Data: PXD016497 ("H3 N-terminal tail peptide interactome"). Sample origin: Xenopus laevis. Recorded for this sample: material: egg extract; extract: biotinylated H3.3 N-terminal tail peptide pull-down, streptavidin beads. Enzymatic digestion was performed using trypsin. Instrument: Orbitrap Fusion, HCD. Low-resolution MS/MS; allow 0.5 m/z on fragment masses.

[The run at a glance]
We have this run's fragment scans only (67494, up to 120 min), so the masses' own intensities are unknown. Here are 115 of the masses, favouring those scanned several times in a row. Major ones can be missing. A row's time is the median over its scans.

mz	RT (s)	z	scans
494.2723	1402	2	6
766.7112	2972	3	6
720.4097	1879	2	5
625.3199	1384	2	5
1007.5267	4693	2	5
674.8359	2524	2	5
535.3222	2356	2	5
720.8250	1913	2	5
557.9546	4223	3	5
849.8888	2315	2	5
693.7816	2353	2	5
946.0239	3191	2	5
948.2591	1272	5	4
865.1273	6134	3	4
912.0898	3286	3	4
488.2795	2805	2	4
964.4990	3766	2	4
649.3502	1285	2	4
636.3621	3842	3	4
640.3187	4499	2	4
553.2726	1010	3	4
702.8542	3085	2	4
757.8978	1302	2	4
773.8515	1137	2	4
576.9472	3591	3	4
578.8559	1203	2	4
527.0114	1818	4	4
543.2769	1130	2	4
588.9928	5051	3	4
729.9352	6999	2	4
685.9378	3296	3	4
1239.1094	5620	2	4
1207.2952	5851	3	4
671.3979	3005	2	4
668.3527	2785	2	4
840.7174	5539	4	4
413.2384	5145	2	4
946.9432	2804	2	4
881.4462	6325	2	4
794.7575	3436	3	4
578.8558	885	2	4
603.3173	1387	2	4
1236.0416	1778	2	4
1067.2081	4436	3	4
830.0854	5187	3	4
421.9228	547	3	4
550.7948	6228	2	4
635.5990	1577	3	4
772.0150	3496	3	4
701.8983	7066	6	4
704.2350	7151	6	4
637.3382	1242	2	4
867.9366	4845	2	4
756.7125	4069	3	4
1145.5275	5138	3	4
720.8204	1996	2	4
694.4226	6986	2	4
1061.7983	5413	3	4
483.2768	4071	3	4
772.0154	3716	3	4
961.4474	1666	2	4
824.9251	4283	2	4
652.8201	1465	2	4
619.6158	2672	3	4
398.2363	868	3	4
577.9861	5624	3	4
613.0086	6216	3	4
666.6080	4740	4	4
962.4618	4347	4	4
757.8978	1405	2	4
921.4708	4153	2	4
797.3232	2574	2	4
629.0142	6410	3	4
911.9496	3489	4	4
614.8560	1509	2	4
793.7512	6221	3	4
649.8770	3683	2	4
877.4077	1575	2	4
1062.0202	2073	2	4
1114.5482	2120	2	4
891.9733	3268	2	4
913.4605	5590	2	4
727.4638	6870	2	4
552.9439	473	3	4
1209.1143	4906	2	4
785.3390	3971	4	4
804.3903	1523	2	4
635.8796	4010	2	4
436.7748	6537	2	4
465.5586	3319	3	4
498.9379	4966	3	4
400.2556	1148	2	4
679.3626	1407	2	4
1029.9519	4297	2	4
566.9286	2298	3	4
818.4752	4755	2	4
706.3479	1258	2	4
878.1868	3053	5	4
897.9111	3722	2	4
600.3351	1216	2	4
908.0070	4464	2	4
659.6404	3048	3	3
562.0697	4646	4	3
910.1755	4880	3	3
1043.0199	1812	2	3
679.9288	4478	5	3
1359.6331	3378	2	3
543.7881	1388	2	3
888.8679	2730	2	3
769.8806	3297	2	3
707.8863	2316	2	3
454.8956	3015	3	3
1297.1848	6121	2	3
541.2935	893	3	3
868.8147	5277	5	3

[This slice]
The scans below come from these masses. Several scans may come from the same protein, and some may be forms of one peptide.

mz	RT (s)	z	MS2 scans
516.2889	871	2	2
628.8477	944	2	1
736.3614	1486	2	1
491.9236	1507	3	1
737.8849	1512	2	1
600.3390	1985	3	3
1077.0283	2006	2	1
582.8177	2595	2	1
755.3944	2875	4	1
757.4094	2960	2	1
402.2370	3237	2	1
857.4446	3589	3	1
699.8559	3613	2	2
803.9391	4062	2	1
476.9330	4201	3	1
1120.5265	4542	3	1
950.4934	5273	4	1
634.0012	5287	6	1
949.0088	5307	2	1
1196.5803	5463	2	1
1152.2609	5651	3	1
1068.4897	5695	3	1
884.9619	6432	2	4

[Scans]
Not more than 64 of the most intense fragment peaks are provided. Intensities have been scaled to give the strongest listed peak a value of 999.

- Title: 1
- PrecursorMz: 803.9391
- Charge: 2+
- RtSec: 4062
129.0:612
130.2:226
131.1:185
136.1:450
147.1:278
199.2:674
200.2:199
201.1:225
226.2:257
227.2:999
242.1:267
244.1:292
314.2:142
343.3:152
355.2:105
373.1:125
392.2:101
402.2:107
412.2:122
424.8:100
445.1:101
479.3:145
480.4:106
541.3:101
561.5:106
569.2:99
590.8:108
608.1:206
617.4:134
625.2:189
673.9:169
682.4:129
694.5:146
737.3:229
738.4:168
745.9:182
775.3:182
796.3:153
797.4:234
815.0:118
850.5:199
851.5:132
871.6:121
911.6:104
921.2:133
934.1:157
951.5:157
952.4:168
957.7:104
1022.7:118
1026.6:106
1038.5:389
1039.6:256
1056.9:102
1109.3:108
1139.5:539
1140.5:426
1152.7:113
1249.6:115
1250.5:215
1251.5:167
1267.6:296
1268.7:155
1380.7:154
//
Candidate: LLLQTSTLEENAFK
Confidence: almost certain, 99%
Other candidates: n/a
From: snRNA-activating protein complex subunit 4-like isoform X1 (LOC108698187, A0A8J1LFF8)
Ions assigned: 129.0 y_1-H2O, 147.1 y_1, 199.2 a_2, 227.2 b_2, 479.3 y_4, 541.3 a_5, 737.3 y_6, 850.5 y_7, 851.5 y_7 iso1, 951.5 y_8, 1038.5 y_9, 1039.6 y_9 iso1, 1139.5 y_10, 1140.5 y_10 iso1, 1249.6 y_11-H2O, 1250.5 y_11-NH3, 1251.5 y_11-NH3 iso1, 1267.6 y_11, 1268.7 y_11 iso1, 1380.7 y_12

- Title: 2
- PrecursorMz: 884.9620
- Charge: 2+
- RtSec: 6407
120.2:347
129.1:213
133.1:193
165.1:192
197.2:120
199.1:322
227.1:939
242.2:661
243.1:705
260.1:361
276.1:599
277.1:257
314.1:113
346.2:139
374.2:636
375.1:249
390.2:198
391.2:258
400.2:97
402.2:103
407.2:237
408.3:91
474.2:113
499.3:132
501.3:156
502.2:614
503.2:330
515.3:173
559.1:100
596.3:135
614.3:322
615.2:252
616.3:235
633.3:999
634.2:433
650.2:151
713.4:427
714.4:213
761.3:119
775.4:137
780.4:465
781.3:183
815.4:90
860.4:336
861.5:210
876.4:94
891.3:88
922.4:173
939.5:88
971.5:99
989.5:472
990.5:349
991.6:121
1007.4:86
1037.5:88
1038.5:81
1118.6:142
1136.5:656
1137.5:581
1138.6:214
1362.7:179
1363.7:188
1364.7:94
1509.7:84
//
Candidate: LTGKDVVFEFPEFQL
Confidence: almost certain, 99%
Other candidates: n/a
From: Small ribosomal subunit protein eS7 (rps7, P02362)
Ions assigned: 120.2 Imm-F, 197.2 b_2-H2O, 242.2 y_2-H2O, 243.1 y_2-NH3, 260.1 y_2, 390.2 y_3-NH3, 400.2 b_4, 407.2 y_3, 408.3 y_3 iso1, 515.3 b_5, 596.3 b_6-H2O, 614.3 b_6, 633.3 y_5, 634.2 y_5 iso1, 713.4 b_7, 714.4 b_7 iso1, 780.4 y_6, 781.3 y_6 iso1, 860.4 b_8, 861.5 b_8 iso1, 891.3 y_7-H2O, 971.5 b_9-H2O, 989.5 b_9, 990.5 b_9 iso1, 1118.6 b_10-H2O, 1136.5 b_10, 1137.5 b_10 iso1, 1362.7 b_12, 1363.7 b_12 iso1, 1509.7 b_13

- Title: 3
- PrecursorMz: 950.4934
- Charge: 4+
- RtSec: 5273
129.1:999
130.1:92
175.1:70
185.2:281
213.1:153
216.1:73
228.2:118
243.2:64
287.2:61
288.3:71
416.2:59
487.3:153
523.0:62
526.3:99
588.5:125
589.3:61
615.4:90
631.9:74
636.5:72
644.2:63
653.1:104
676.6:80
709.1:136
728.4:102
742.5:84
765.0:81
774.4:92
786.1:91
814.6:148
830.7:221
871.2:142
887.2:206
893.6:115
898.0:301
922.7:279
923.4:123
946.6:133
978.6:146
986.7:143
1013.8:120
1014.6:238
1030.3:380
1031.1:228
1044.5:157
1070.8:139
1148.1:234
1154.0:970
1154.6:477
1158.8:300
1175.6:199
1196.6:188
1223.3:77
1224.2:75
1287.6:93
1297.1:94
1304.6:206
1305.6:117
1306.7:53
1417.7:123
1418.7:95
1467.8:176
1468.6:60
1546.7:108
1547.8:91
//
Candidate: IVKPNGEKPDEFESGISQALLELEMNSDLKAQLR
Confidence: almost certain, 99%
Other candidates: n/a
From: Small ribosomal subunit protein eS7 (rps7, P02362)
Ions assigned: 175.1 y_1, 185.2 a_2, 213.1 b_2, 288.3 y_2, 416.2 y_3, 487.3 y_4, 523.0 y_9(2+), 588.5 y_10(2+), 615.4 y_5, 653.1 y_11(2+) or b_18(3+), 676.6 b_19(3+), 728.4 y_6, 742.5 b_13(2+), 786.1 b_14(2+), 814.6 b_15(2+), 830.7 y_14(2+), 871.2 b_16(2+), 887.2 y_15(2+), 922.7 y_16(2+), 978.6 b_18(2+) or y_26(3+), 986.7 y_17(2+), 1013.8 b_19(2+), 1030.3 y_18(2+), 1044.5 y_9, 1070.8 b_20(2+), 1154.0 y_31(3+), 1158.8 y_21(2+), 1175.6 y_10, 1196.6 y_32(3+), 1223.3 y_22(2+), 1287.6 y_11-NH3 or y_23-H2O(2+), 1297.1 y_23(2+), 1304.6 y_11, 1305.6 y_11 iso1, 1417.7 y_12, 1546.7 y_13, 1547.8 y_13 iso1

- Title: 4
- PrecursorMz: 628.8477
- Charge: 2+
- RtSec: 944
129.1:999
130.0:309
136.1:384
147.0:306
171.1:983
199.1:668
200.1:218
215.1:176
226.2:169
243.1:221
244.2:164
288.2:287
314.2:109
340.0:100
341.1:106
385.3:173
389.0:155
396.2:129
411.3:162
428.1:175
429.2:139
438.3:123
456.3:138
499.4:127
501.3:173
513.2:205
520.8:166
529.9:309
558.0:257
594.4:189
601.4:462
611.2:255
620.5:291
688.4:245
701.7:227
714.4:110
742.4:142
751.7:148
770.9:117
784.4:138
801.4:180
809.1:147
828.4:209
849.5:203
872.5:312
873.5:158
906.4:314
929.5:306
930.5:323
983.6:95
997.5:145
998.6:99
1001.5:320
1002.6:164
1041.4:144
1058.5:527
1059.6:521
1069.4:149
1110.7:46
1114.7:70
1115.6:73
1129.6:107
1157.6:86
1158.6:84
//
Candidate: VVETFSGVYKK
Confidence: almost certain, 99%
Other candidates: n/a
From: a variant or close relative of Small ribosomal subunit protein eS7 (rps7, P02362)
Ions assigned: 129.1 y_1-H2O, 136.1 Imm-Y, 147.0 y_1, 171.1 a_2, 199.1 b_2, 341.1 y_6(2+), 411.3 b_4-H2O, 429.2 b_4, 438.3 y_3, 529.9 y_9(2+), 594.4 y_5, 801.4 b_8-H2O, 828.4 y_7, 929.5 y_8, 1058.5 y_9, 1110.7 b_10, 1157.6 y_10

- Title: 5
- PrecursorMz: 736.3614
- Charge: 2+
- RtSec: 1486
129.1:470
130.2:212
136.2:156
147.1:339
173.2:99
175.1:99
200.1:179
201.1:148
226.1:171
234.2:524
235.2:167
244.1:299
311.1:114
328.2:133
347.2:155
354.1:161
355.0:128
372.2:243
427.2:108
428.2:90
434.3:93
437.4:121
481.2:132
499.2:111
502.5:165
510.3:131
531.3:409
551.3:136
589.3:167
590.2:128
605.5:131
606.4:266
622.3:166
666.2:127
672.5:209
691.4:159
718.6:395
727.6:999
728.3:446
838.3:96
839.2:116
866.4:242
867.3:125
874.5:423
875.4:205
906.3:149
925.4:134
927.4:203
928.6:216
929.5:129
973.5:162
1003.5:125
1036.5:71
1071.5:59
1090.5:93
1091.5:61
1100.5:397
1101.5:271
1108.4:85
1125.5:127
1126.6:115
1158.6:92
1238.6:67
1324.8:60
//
Candidate: QDQPHTSFPSLSK
Confidence: almost certain, 99%
Other candidates: n/a
From: Late histone H2B.2.2 (XB5731801.S, A0A1L8ENU1)
Ions assigned: 129.1 y_1-H2O, 147.1 y_1, 226.1 b_2-H2O, 234.2 y_2, 244.1 b_2, 347.2 y_3, 354.1 b_3-H2O, 372.2 b_3, 434.3 y_4, 502.5 y_9(2+), 531.3 y_5, 589.3 b_5-NH3, 606.4 b_5, 672.5 y_12(2+), 727.6 prec-H2O(2+), 728.3 prec-NH3(2+), 866.4 y_8, 867.3 y_8 iso1, 1003.5 y_9, 1100.5 y_10, 1101.5 y_10 iso1, 1108.4 b_10-NH3, 1125.5 b_10, 1126.6 b_10 iso1, 1238.6 b_11

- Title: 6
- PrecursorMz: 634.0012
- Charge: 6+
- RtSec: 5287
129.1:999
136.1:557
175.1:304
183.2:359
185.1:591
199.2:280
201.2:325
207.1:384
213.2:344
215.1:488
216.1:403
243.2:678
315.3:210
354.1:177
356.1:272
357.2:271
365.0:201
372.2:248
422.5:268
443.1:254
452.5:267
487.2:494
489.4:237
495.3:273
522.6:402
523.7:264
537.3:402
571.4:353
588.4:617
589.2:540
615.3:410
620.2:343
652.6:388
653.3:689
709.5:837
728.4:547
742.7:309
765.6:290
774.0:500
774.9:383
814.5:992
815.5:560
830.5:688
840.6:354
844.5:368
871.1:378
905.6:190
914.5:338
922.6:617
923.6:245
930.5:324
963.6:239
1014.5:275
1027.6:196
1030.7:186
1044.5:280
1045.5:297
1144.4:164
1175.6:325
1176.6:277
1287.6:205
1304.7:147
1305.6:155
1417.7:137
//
The same neutral mass as scan 3, at another charge and at about the same time. Recurring here: scan 3's y_6, y_9, y_10, y_10(2+), y_11, y_12, y_14(2+) and y_16(2+).
Candidate: IVKPNGEKPDEFESGISQALLELEMNSDLKAQLR
Confidence: almost certain, 99%
Other candidates: n/a
From: Small ribosomal subunit protein eS7 (rps7, P02362)
Ions assigned: 175.1 y_1, 185.1 a_2, 213.2 b_2, 365.0 y_6(2+), 422.5 y_7(2+), 487.2 y_4, 588.4 y_10(2+), 615.3 y_5, 709.5 y_12(2+), 728.4 y_6, 774.0 y_13(2+), 814.5 b_15(2+), 830.5 y_14(2+), 871.1 b_16(2+), 905.6 b_17-H2O(2+), 914.5 b_17(2+), 922.6 y_16(2+), 930.5 y_8, 963.6 b_9, 1027.6 y_9-NH3, 1044.5 y_9, 1175.6 y_10, 1176.6 y_10 iso1, 1287.6 y_11-NH3 or y_23-H2O(2+), 1304.7 y_11, 1417.7 y_12

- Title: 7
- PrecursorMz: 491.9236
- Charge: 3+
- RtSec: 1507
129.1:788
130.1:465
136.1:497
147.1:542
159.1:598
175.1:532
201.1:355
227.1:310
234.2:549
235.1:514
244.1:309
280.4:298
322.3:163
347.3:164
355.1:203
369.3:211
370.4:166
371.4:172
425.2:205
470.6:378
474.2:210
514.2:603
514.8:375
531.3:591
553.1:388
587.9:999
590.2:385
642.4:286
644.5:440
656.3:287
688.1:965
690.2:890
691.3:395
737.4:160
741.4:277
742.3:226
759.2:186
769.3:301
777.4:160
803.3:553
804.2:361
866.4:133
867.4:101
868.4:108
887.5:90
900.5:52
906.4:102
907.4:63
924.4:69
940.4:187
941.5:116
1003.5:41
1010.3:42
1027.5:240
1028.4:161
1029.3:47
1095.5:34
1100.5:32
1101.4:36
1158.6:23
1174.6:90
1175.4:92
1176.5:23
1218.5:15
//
Candidate: VSLFSHLHQYSR
Confidence: almost certain, 99%
Other candidates: n/a
From: Translation initiation factor eIF2B subunit delta (eif2b4.L, A0A8J1KPQ8)
Ions assigned: 136.1 Imm-Y, 159.1 a_2, 175.1 y_1, 425.2 y_3, 470.6 y_7(2+), 514.2 y_8(2+), 553.1 y_4, 587.9 y_9(2+), 644.5 y_10(2+), 688.1 y_11(2+), 690.2 y_5, 691.3 y_5 iso1, 803.3 y_6, 804.2 y_6 iso1, 940.4 y_7, 941.5 y_7 iso1, 1010.3 y_8-NH3, 1027.5 y_8, 1028.4 y_8 iso1, 1174.6 y_9

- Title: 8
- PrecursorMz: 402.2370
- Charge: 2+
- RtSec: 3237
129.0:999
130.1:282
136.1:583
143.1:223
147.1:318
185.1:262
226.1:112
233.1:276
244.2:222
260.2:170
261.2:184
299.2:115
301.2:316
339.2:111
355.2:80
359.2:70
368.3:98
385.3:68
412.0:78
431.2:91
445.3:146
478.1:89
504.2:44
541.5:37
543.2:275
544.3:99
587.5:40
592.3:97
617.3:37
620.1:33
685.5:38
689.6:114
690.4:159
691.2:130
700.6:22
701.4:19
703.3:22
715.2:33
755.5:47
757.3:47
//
Candidate: no reliable match

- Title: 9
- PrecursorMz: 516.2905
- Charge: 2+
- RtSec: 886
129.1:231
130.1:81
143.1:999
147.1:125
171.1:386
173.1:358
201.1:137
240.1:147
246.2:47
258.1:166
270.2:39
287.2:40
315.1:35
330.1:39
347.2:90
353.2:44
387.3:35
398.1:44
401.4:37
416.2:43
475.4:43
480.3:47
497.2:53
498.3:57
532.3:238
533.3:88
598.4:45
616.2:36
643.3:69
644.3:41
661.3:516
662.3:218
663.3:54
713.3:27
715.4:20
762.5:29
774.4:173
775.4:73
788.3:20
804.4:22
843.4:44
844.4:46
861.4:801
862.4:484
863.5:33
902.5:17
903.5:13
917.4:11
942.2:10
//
Candidate: AVSIEGQTVK
Confidence: almost certain, 99%
Other candidates: n/a
From: Translation initiation factor eIF2B subunit delta (eif2b4.L, A0A8J1KPQ8)
Ions assigned: 129.1 y_1-H2O, 143.1 a_2, 147.1 y_1, 171.1 b_2, 240.1 b_3-H2O, 246.2 y_2, 258.1 b_3, 330.1 y_3-NH3, 347.2 y_3, 353.2 b_4-H2O, 475.4 y_4, 532.3 y_5, 533.3 y_5 iso1, 643.3 y_6-H2O, 661.3 y_6, 662.3 y_6 iso1, 774.4 y_7, 775.4 y_7 iso1, 843.4 y_8-H2O, 844.4 y_8-NH3, 861.4 y_8, 862.4 y_8 iso1

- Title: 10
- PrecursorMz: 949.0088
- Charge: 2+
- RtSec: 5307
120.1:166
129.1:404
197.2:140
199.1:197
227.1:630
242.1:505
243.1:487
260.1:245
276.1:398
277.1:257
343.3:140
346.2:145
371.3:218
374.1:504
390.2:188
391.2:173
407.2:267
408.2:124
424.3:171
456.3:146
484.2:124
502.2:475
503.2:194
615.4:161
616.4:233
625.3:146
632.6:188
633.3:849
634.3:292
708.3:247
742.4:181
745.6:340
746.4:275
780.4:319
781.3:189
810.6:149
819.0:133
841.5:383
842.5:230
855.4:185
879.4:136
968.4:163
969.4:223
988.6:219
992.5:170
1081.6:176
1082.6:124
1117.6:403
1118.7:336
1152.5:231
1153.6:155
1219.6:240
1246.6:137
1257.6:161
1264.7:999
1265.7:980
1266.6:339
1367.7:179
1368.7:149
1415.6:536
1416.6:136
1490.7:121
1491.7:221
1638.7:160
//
Compared with scan 2, this peptide measures about 128.09 Da heavier. Shared peaks include scan 2's y_2, y_3, y_5 and y_6. Moved by the same mass: scan 2's b_6 to 742.4 (b_7 here), b_7 to 841.5 (b_8 here), b_8 to 988.6 (b_9 here), b_9 to 1117.6 (b_10 here), b_10 to 1264.7 (b_11 here).
Candidate: KLTGKDVVFEFPEFQL
Confidence: almost certain, 99%
Other candidates: n/a
From: Small ribosomal subunit protein eS7 (rps7, P02362)
Ions assigned: 120.1 Imm-F, 242.1 b_2, 260.1 y_2, 343.3 b_3, 390.2 y_3-NH3, 407.2 y_3, 615.4 a_6, 625.3 b_6-H2O, 633.3 y_5, 634.3 y_5 iso1, 742.4 b_7, 780.4 y_6, 781.3 y_6 iso1, 841.5 b_8, 842.5 b_8 iso1, 988.6 b_9, 1117.6 b_10, 1118.7 b_10 iso1, 1246.6 b_11-H2O, 1264.7 b_11, 1265.7 b_11 iso1, 1490.7 b_13, 1638.7 y_14-NH3

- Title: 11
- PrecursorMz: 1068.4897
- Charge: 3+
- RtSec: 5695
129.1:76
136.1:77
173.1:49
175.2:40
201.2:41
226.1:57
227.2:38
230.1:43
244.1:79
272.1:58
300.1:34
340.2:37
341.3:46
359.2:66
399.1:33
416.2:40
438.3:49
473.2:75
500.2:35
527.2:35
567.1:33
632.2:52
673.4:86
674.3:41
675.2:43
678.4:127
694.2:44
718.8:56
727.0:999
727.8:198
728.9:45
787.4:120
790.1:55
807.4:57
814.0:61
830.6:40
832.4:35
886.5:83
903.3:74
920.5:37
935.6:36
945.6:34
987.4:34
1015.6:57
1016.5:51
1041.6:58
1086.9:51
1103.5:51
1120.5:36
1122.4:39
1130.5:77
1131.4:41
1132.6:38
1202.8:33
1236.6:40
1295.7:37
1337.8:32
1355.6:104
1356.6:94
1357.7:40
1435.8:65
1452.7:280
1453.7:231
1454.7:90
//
Candidate: DNSDFDLLTVSETANEPPQDEVNSLNSPR
Confidence: almost certain, 99%
Other candidates: n/a
From: Eukaryotic translation initiation factor 3 subunit D (eif3d, Q7ZTM9)
Ions assigned: 175.2 y_1, 230.1 b_2, 272.1 y_2, 300.1 b_3-NH3, 341.3 y_3-H2O, 359.2 y_3, 473.2 y_4, 673.4 y_6, 674.3 y_6 iso1, 678.4 y_12(2+), 694.2 b_6, 727.0 y_13(2+), 787.4 y_7, 807.4 b_7, 886.5 y_8, 903.3 b_8-NH3, 920.5 b_8, 1015.6 y_9, 1103.5 b_10-NH3, 1120.5 b_10, 1130.5 y_10, 1131.4 y_10 iso1, 1355.6 y_12, 1356.6 y_12 iso1, 1452.7 y_13, 1453.7 y_13 iso1

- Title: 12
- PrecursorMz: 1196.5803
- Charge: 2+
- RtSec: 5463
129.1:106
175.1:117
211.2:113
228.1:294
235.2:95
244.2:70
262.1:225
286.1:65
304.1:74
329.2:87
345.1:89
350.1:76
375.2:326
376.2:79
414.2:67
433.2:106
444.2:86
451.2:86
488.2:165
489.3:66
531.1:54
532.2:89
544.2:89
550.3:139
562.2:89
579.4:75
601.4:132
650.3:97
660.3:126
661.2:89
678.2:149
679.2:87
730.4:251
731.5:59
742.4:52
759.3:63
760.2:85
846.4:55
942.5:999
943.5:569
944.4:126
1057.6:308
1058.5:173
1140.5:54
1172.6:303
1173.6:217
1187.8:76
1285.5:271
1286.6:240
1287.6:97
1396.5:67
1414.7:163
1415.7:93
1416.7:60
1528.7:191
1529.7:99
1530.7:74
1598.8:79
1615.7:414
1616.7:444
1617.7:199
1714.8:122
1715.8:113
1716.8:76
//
Candidate: VQTDSFVSNELDDPDELILSR
Confidence: almost certain, 99%
Other candidates: n/a
From: Translation initiation factor eIF2B subunit delta (eif2b4.L, A0A8J1KPQ8)
Ions assigned: 175.1 y_1, 211.2 b_2-NH3, 228.1 b_2, 244.2 y_2-H2O, 262.1 y_2, 329.2 b_3, 375.2 y_3, 376.2 y_3 iso1, 444.2 b_4, 488.2 y_4, 489.3 y_4 iso1, 531.1 b_5, 601.4 y_5, 650.3 a_6, 660.3 b_6-H2O, 678.2 b_6, 679.2 b_6 iso1, 730.4 y_6, 731.5 y_6 iso1, 759.3 b_7-H2O, 760.2 b_7-NH3, 846.4 b_8-H2O, 942.5 y_8, 943.5 y_8 iso1, 1057.6 y_9, 1058.5 y_9 iso1, 1172.6 y_10, 1173.6 y_10 iso1, 1285.5 y_11, 1286.6 y_11 iso1, 1414.7 y_12, 1415.7 y_12 iso1, 1528.7 y_13, 1529.7 y_13 iso1, 1598.8 y_14-NH3, 1615.7 y_14, 1616.7 y_14 iso1, 1714.8 y_15, 1715.8 y_15 iso1

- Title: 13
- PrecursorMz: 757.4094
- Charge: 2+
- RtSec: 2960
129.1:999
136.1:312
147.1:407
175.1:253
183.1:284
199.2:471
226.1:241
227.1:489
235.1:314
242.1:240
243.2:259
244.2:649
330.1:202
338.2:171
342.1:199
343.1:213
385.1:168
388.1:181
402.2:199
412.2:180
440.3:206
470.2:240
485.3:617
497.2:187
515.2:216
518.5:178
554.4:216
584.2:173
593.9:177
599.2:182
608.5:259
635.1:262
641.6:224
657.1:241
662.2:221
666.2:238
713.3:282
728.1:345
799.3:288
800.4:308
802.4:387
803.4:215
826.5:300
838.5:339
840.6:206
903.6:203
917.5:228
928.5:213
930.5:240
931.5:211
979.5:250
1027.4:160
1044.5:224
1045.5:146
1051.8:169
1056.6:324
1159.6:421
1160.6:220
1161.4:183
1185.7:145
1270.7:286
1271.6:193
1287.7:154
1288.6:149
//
Candidate: IIQDLESETPQIK
Confidence: almost certain, 99%
Other candidates: n/a
From: ATP-dependent DNA helicase Q5 (XELAEV_18044065mg, A0A974H3D5)
Ions assigned: 129.1 y_1-H2O, 147.1 y_1, 199.2 a_2, 227.1 b_2, 242.1 y_2-H2O, 338.2 b_3-NH3, 388.1 y_3, 470.2 b_4, 485.3 y_4, 799.3 b_7, 802.4 y_7, 803.4 y_7 iso1, 928.5 b_8, 931.5 y_8, 1044.5 y_9, 1045.5 y_9 iso1, 1159.6 y_10, 1160.6 y_10 iso1, 1287.7 y_11, 1288.6 y_11 iso1

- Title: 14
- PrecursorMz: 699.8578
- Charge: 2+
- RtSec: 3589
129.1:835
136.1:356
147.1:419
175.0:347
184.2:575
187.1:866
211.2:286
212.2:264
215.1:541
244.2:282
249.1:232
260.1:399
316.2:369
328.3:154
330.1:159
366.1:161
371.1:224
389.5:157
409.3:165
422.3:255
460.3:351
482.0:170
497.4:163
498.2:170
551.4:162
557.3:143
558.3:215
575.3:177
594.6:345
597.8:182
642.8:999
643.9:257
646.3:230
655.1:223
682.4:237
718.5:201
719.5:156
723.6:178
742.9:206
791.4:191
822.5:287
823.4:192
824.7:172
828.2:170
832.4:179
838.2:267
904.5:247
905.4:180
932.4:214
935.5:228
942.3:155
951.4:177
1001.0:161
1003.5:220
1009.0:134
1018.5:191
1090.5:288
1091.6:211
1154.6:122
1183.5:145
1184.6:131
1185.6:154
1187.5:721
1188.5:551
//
Candidate: NPPSADELDSIIK
Confidence: almost certain, 99%
Other candidates: n/a
From: Conserved oligomeric Golgi complex subunit 5 (cog5.L, A0A1L8GZ62)
Ions assigned: 129.1 y_1-H2O, 147.1 y_1, 184.2 a_2, 260.1 y_2, 409.3 y_7(2+), 460.3 y_4, 558.3 y_5-NH3, 575.3 y_5, 594.6 y_11(2+), 642.8 y_12(2+), 932.4 y_8, 1003.5 y_9, 1090.5 y_10, 1091.6 y_10 iso1, 1187.5 y_11, 1188.5 y_11 iso1

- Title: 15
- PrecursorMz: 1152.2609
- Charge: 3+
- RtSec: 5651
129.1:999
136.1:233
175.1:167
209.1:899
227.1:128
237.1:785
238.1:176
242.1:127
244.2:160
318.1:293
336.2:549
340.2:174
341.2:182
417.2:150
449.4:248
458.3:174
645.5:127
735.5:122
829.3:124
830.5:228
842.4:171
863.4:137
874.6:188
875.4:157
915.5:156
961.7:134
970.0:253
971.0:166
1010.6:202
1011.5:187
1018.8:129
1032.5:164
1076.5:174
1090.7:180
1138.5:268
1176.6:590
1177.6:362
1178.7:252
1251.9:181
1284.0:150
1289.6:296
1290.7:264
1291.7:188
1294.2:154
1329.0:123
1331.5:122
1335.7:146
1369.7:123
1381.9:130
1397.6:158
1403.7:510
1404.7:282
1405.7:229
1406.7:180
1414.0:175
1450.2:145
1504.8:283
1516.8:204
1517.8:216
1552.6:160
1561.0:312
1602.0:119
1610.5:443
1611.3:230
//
Candidate: HVVLGTQQFKPNEFANQINLSMENAWGILR
Confidence: almost certain, 99%
Other candidates: n/a
From: Eukaryotic translation initiation factor 3 subunit D (eif3d, Q7ZTM9)
Ions assigned: 175.1 y_1, 209.1 a_2, 237.1 b_2, 318.1 b_3-H2O, 336.2 b_3, 449.4 b_4, 458.3 y_4, 645.5 y_11(2+), 735.5 b_7, 863.4 b_8, 915.5 y_16(2+), 970.0 b_17(2+), 1010.6 b_9, 1018.8 b_27(3+), 1138.5 b_10, 1176.6 y_10, 1177.6 y_10 iso1, 1289.6 y_11, 1290.7 y_11 iso1, 1397.6 b_25-NH3(2+) or b_25-H2O(2+), 1403.7 y_12, 1404.7 y_12 iso1, 1516.8 y_13, 1517.8 y_13 iso1

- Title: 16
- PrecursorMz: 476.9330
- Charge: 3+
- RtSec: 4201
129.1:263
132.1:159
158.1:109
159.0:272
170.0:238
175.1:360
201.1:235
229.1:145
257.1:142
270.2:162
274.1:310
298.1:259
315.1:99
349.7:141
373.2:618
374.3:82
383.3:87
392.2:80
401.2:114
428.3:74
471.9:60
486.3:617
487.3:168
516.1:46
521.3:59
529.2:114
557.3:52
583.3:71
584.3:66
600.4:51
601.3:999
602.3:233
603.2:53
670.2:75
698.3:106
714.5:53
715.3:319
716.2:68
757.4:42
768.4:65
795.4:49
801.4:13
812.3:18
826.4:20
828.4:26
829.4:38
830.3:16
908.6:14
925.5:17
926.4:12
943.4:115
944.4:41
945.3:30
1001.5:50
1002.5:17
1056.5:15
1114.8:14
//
Candidate: WKLGDDIDLVVR
Confidence: almost certain, 99%
Other candidates: n/a
From: Eukaryotic translation initiation factor 3 subunit D (eif3d, Q7ZTM9)
Ions assigned: 158.1 y_1-NH3 or b_2(2+), 159.0 Imm-W, 175.1 y_1, 257.1 y_2-NH3, 274.1 y_2, 298.1 b_2-NH3, 315.1 b_2, 373.2 y_3, 374.3 y_3 iso1, 428.3 b_3, 486.3 y_4, 487.3 y_4 iso1, 529.2 b_9(2+), 600.4 b_5, 601.3 y_5, 602.3 y_5 iso1, 698.3 b_6-NH3, 714.5 y_6, 715.3 b_6, 716.2 b_6 iso1, 828.4 b_7, 829.4 y_7, 830.3 y_7 iso1, 943.4 b_8, 1001.5 y_9, 1002.5 y_9 iso1, 1056.5 b_9

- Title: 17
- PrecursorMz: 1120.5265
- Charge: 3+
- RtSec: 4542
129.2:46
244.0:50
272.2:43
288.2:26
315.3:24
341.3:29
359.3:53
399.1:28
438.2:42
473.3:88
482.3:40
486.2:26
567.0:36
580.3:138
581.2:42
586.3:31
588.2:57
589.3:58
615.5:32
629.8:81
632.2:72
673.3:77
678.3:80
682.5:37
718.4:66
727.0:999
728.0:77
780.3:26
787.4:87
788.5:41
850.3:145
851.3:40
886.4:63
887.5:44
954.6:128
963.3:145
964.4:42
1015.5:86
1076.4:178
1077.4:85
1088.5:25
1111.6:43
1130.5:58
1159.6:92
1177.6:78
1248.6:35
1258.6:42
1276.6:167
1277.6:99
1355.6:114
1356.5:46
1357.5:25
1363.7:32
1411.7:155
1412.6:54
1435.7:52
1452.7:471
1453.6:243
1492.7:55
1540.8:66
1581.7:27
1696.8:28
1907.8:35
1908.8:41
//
Relative to scan 11, this peptide measures about 156.11 Da heavier. Recurring here: that scan's y_7, y_8, y_9, y_10, y_12, y_12(2+), y_13 and y_13(2+). Shifted by that mass: scan 11's b_6 to 850.3 (b_7 here), b_7 to 963.3 (b_8 here), b_8 to 1076.4 (b_9 here), b_10 to 1276.6 (b_11 here).
Candidate: RDNSDFDLLTVSETANEPPQDEVNSLNSPR
Confidence: almost certain, 99%
Other candidates: n/a
From: Eukaryotic translation initiation factor 3 subunit D (eif3d, Q7ZTM9)
Ions assigned: 129.2 a_1, 359.3 y_3, 482.3 b_8(2+), 580.3 b_10-H2O(2+), 586.3 y_5, 588.2 b_5, 589.3 b_10(2+), 629.8 y_11(2+) or b_11-H2O(2+), 673.3 y_6, 678.3 y_12(2+), 682.5 b_12(2+), 727.0 y_13(2+), 787.4 y_7, 788.5 y_7 iso1, 850.3 b_7, 851.3 b_7 iso1, 886.4 y_8, 887.5 y_8 iso1, 954.6 b_17(2+), 963.3 b_8, 964.4 b_8 iso1, 1015.5 y_9, 1076.4 b_9, 1077.4 b_9 iso1, 1130.5 y_10, 1159.6 b_10-H2O, 1177.6 b_10, 1248.6 a_11, 1276.6 b_11, 1277.6 b_11 iso1, 1355.6 y_12, 1356.5 y_12 iso1, 1363.7 b_12, 1452.7 y_13, 1453.6 y_13 iso1, 1492.7 b_13, 1581.7 y_14, 1907.8 b_17, 1908.8 b_17 iso1

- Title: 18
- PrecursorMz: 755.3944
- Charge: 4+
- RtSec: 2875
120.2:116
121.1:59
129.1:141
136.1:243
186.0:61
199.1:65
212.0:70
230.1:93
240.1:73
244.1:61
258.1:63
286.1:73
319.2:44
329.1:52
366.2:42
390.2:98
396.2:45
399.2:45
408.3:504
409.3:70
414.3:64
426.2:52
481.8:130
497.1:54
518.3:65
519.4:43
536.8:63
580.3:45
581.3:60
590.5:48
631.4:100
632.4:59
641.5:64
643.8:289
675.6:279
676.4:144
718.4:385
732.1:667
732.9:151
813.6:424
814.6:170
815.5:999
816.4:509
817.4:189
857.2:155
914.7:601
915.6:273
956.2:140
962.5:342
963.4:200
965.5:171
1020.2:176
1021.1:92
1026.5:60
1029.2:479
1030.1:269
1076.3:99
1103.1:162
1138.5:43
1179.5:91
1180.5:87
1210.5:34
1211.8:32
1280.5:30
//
Candidate: ASVTTRKPQGPPEIYSDTQFPSLQATAK
Confidence: almost certain, 99%
Other candidates: n/a
From: Protein CDV3 homolog (XELAEV_18031133mg, A0A974HFC7)
Ions assigned: 120.2 Imm-F, 129.1 y_1-H2O, 136.1 Imm-Y, 230.1 a_3, 240.1 b_3-H2O, 258.1 b_3, 319.2 y_3, 390.2 y_4, 408.3 y_8(2+), 481.8 y_9(2+), 518.3 y_5, 631.4 y_6, 643.8 b_18(3+), 675.6 b_13(2+), 718.4 y_7, 732.1 b_14(2+), 813.6 b_15(2+), 815.5 y_8, 816.4 y_8 iso1, 857.2 b_16(2+), 914.7 b_17(2+), 956.2 b_18-H2O(2+), 962.5 y_9, 963.4 y_9 iso1, 1020.2 b_19-H2O(2+), 1026.5 b_10, 1029.2 b_19(2+), 1280.5 y_23(2+)

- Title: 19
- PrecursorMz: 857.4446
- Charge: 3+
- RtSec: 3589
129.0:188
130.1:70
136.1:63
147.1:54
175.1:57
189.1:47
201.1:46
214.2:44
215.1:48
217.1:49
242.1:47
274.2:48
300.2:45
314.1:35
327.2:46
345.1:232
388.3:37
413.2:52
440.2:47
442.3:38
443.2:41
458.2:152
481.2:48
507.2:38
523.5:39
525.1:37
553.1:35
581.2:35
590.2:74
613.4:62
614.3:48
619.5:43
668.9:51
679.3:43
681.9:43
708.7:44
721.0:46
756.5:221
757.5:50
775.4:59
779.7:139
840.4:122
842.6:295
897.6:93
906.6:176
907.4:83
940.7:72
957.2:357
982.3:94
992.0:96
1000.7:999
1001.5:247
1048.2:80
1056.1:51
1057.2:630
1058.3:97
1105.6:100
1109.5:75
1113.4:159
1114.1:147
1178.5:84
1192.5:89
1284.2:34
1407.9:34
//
Candidate: SEQLLSTQGDASQVIGPLTEGQRR
Confidence: almost certain, 99%
Other candidates: n/a
From: Conserved oligomeric Golgi complex subunit 5 (cog5.L, A0A1L8GZ62)
Ions assigned: 175.1 y_1, 189.1 a_2, 217.1 b_2, 327.2 b_3-H2O, 345.1 b_3, 440.2 b_4-H2O, 442.3 y_3-NH3, 458.2 b_4, 613.4 y_11(2+), 721.0 y_13(2+), 756.5 y_14(2+), 779.7 b_15(2+), 842.6 y_16(2+), 897.6 y_17-H2O(2+), 906.6 y_17(2+), 957.2 y_18(2+), 1000.7 y_19(2+), 1057.2 y_20(2+), 1109.5 y_10-NH3, 1113.4 b_11-NH3 or y_21(2+)

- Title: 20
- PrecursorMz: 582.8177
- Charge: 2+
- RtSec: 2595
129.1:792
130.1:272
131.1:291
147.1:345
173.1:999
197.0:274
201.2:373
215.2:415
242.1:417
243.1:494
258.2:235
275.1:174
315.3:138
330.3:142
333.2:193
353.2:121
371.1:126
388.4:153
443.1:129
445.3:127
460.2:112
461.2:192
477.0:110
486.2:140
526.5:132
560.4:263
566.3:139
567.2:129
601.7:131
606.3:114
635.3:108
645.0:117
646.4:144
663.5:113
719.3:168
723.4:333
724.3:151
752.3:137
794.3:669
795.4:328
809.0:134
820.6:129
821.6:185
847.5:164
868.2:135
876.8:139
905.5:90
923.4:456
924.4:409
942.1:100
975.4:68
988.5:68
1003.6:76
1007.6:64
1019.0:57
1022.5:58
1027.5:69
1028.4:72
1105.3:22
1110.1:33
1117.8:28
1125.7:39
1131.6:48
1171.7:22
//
Candidate: GALEAYVQSVK
Confidence: almost certain, 99%
Other candidates: n/a
From: Conserved oligomeric Golgi complex subunit 5 (cog5.L, A0A1L8GZ62)
Ions assigned: 129.1 b_2 or y_1-H2O, 147.1 y_1, 242.1 b_3, 315.3 y_3-H2O, 333.2 y_3, 353.2 b_4-H2O, 371.1 b_4, 461.2 y_4, 560.4 y_5, 723.4 y_6, 724.3 y_6 iso1, 794.3 y_7, 795.4 y_7 iso1, 923.4 y_8

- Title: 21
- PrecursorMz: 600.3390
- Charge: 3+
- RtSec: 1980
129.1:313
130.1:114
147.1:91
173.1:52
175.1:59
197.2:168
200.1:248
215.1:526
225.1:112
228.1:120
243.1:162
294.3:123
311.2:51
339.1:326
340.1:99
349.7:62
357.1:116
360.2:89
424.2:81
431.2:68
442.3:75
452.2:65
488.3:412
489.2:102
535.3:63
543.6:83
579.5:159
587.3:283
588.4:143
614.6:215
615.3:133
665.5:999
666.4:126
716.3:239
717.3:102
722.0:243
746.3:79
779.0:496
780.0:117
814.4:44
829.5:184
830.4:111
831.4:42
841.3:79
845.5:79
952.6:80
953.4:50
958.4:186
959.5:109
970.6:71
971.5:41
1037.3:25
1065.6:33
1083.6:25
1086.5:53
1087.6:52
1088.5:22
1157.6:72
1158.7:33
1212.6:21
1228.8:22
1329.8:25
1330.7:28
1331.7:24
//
Candidate: ELNITAAKEIEVGAGRK
Confidence: almost certain, 99%
Other candidates: n/a
From: Small ribosomal subunit protein eS7 (rps7, P02362)
Ions assigned: 129.1 y_1-H2O, 147.1 y_1, 215.1 a_2, 225.1 b_2-H2O, 243.1 b_2, 294.3 y_6(2+), 339.1 b_3-H2O, 357.1 b_3, 360.2 y_3, 431.2 y_4, 442.3 a_4, 452.2 b_4-H2O, 488.3 y_5, 489.2 y_5 iso1, 543.6 y_10(2+), 579.5 y_11(2+), 587.3 y_6, 588.4 y_6 iso1, 665.5 y_13(2+), 716.3 y_7, 717.3 y_7 iso1, 722.0 y_14(2+), 779.0 y_15(2+), 829.5 y_8, 830.4 y_8 iso1, 841.3 b_8, 958.4 y_9, 959.5 y_9 iso1, 970.6 b_9, 971.5 b_9 iso1, 1065.6 b_10-H2O, 1083.6 b_10, 1086.5 y_10, 1157.6 y_11, 1158.7 y_11 iso1, 1212.6 b_11, 1329.8 y_13

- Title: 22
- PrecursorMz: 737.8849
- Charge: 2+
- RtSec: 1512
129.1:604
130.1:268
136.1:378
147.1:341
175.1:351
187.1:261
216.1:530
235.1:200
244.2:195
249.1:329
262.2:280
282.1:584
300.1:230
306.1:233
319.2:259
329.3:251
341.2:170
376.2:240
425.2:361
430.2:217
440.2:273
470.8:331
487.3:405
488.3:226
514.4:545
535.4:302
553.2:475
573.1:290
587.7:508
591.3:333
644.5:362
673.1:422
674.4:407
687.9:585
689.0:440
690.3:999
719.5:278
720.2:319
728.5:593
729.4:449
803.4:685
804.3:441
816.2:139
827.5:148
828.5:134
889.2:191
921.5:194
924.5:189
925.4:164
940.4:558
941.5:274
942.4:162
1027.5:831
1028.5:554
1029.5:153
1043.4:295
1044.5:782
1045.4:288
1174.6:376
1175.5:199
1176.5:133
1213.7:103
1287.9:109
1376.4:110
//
Candidate: VSLFSHLHQYSR as its M+1 isotope
Confidence: almost certain, 99%
Other candidates: n/a
From: Translation initiation factor eIF2B subunit delta (eif2b4.L, A0A8J1KPQ8)
Ions assigned: 136.1 Imm-Y, 175.1 y_1, 187.1 b_2, 244.2 y_2-H2O, 262.2 y_2, 282.1 b_3-H2O, 300.1 b_3, 425.2 y_3, 430.2 b_4-NH3, 470.8 y_7(2+), 514.4 y_8(2+), 553.2 y_4, 587.7 y_9(2+), 644.5 y_10(2+), 687.9 y_11(2+), 690.3 y_5, 728.5 prec-H2O(2+), 803.4 y_6, 804.3 y_6 iso1, 921.5 b_8, 940.4 y_7, 941.5 y_7 iso1, 1027.5 y_8, 1028.5 y_8 iso1, 1174.6 y_9, 1175.5 y_9 iso1

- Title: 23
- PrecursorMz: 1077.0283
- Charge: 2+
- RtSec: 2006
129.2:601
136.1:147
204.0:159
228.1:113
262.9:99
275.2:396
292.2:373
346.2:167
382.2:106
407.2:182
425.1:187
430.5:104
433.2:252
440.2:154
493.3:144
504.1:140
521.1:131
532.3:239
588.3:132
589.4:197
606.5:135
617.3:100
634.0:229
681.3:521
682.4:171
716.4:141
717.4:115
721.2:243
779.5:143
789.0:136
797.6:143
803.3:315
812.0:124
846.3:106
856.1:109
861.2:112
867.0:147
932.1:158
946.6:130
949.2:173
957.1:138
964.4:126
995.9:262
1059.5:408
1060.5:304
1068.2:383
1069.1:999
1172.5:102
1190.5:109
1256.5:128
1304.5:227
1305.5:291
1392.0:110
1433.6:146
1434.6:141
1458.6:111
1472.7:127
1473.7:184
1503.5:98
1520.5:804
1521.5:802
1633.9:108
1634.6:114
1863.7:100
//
Candidate: GPARPSDGATSSSLSSYVSAAGK
Confidence: highly likely, 90%
Other candidates: n/a
From: Protein CDV3 homolog (XELAEV_18031133mg, A0A974HFC7)
Ions assigned: 129.2 y_1-H2O or y_3-H2O(2+), 136.1 Imm-Y, 204.0 y_2, 275.2 y_3, 346.2 y_4, 382.2 b_4, 433.2 y_5, 532.3 y_6, 681.3 b_7, 682.4 b_7 iso1, 721.2 b_8-NH3, 964.4 y_20(2+) or y_10-H2O, 1068.2 prec-H2O(2+), 1458.6 b_16, 1472.7 y_16

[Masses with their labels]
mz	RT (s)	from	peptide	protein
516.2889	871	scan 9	AVSIEGQTVK	eif2b4.L
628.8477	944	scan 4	VVETFSGVYKK	a variant or close relative of rps7
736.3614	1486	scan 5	QDQPHTSFPSLSK	Late histone H2B.2.2 (A0A1L8ENU1)
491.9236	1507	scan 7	VSLFSHLHQYSR	eif2b4.L
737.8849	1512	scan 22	VSLFSHLHQYSR as its M+1 isotope	eif2b4.L
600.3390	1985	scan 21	ELNITAAKEIEVGAGRK	rps7
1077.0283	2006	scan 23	GPARPSDGATSSSLSSYVSAAGK	Protein CDV3 homolog (A0A974HFC7)
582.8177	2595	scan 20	GALEAYVQSVK	cog5.L
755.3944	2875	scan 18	ASVTTRKPQGPPEIYSDTQFPSLQATAK	Protein CDV3 homolog (A0A974HFC7)
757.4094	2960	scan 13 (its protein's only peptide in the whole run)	IIQDLESETPQIK	ATP-dependent DNA helicase Q5 (A0A974H3D5) (rests on one peptide)
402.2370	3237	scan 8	not assigned	-
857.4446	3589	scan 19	SEQLLSTQGDASQVIGPLTEGQRR	cog5.L
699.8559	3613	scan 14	NPPSADELDSIIK	cog5.L
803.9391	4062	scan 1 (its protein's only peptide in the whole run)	LLLQTSTLEENAFK	snRNA-activating protein complex subunit 4-like isoform X1 (A0A8J1LFF8) (rests on one peptide)
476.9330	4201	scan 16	WKLGDDIDLVVR	eif3d
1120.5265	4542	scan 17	RDNSDFDLLTVSETANEPPQDEVNSLNSPR	eif3d
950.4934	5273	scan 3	IVKPNGEKPDEFESGISQALLELEMNSDLKAQLR	rps7
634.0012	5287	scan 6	IVKPNGEKPDEFESGISQALLELEMNSDLKAQLR	rps7
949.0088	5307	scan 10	KLTGKDVVFEFPEFQL	rps7
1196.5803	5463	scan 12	VQTDSFVSNELDDPDELILSR	eif2b4.L
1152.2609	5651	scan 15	HVVLGTQQFKPNEFANQINLSMENAWGILR	eif3d
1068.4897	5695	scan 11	DNSDFDLLTVSETANEPPQDEVNSLNSPR	eif3d
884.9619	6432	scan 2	LTGKDVVFEFPEFQL	rps7

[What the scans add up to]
- Scans 2, 3, 4, 6, 10 and 21: 5 peptides of Small ribosomal subunit protein eS7 (rps7, P02362) or of its close relatives.
- Scans 7, 9, 12 and 22: 3 peptides of Translation initiation factor eIF2B subunit delta (eif2b4.L, A0A8J1KPQ8). These scans cover residues 178-187, 240-251 and 510-530 of its 586 residues.
- Scans 11, 15, 16 and 17: 4 peptides of Eukaryotic translation initiation factor 3 subunit D (eif3d, Q7ZTM9). These scans cover residues 284-313, 366-377 and 466-495 of its 550 residues.
- Scans 14, 19 and 20: 3 peptides of Conserved oligomeric Golgi complex subunit 5 (cog5.L, A0A1L8GZ62). These scans cover residues 495-507, 541-564 and 812-822 of its 848 residues.
- Scans 18 and 23: 2 peptides of Protein CDV3 homolog (XELAEV_18031133mg, A0A974HFC7). These scans cover residues 35-57 and 168-195 of its 242 residues.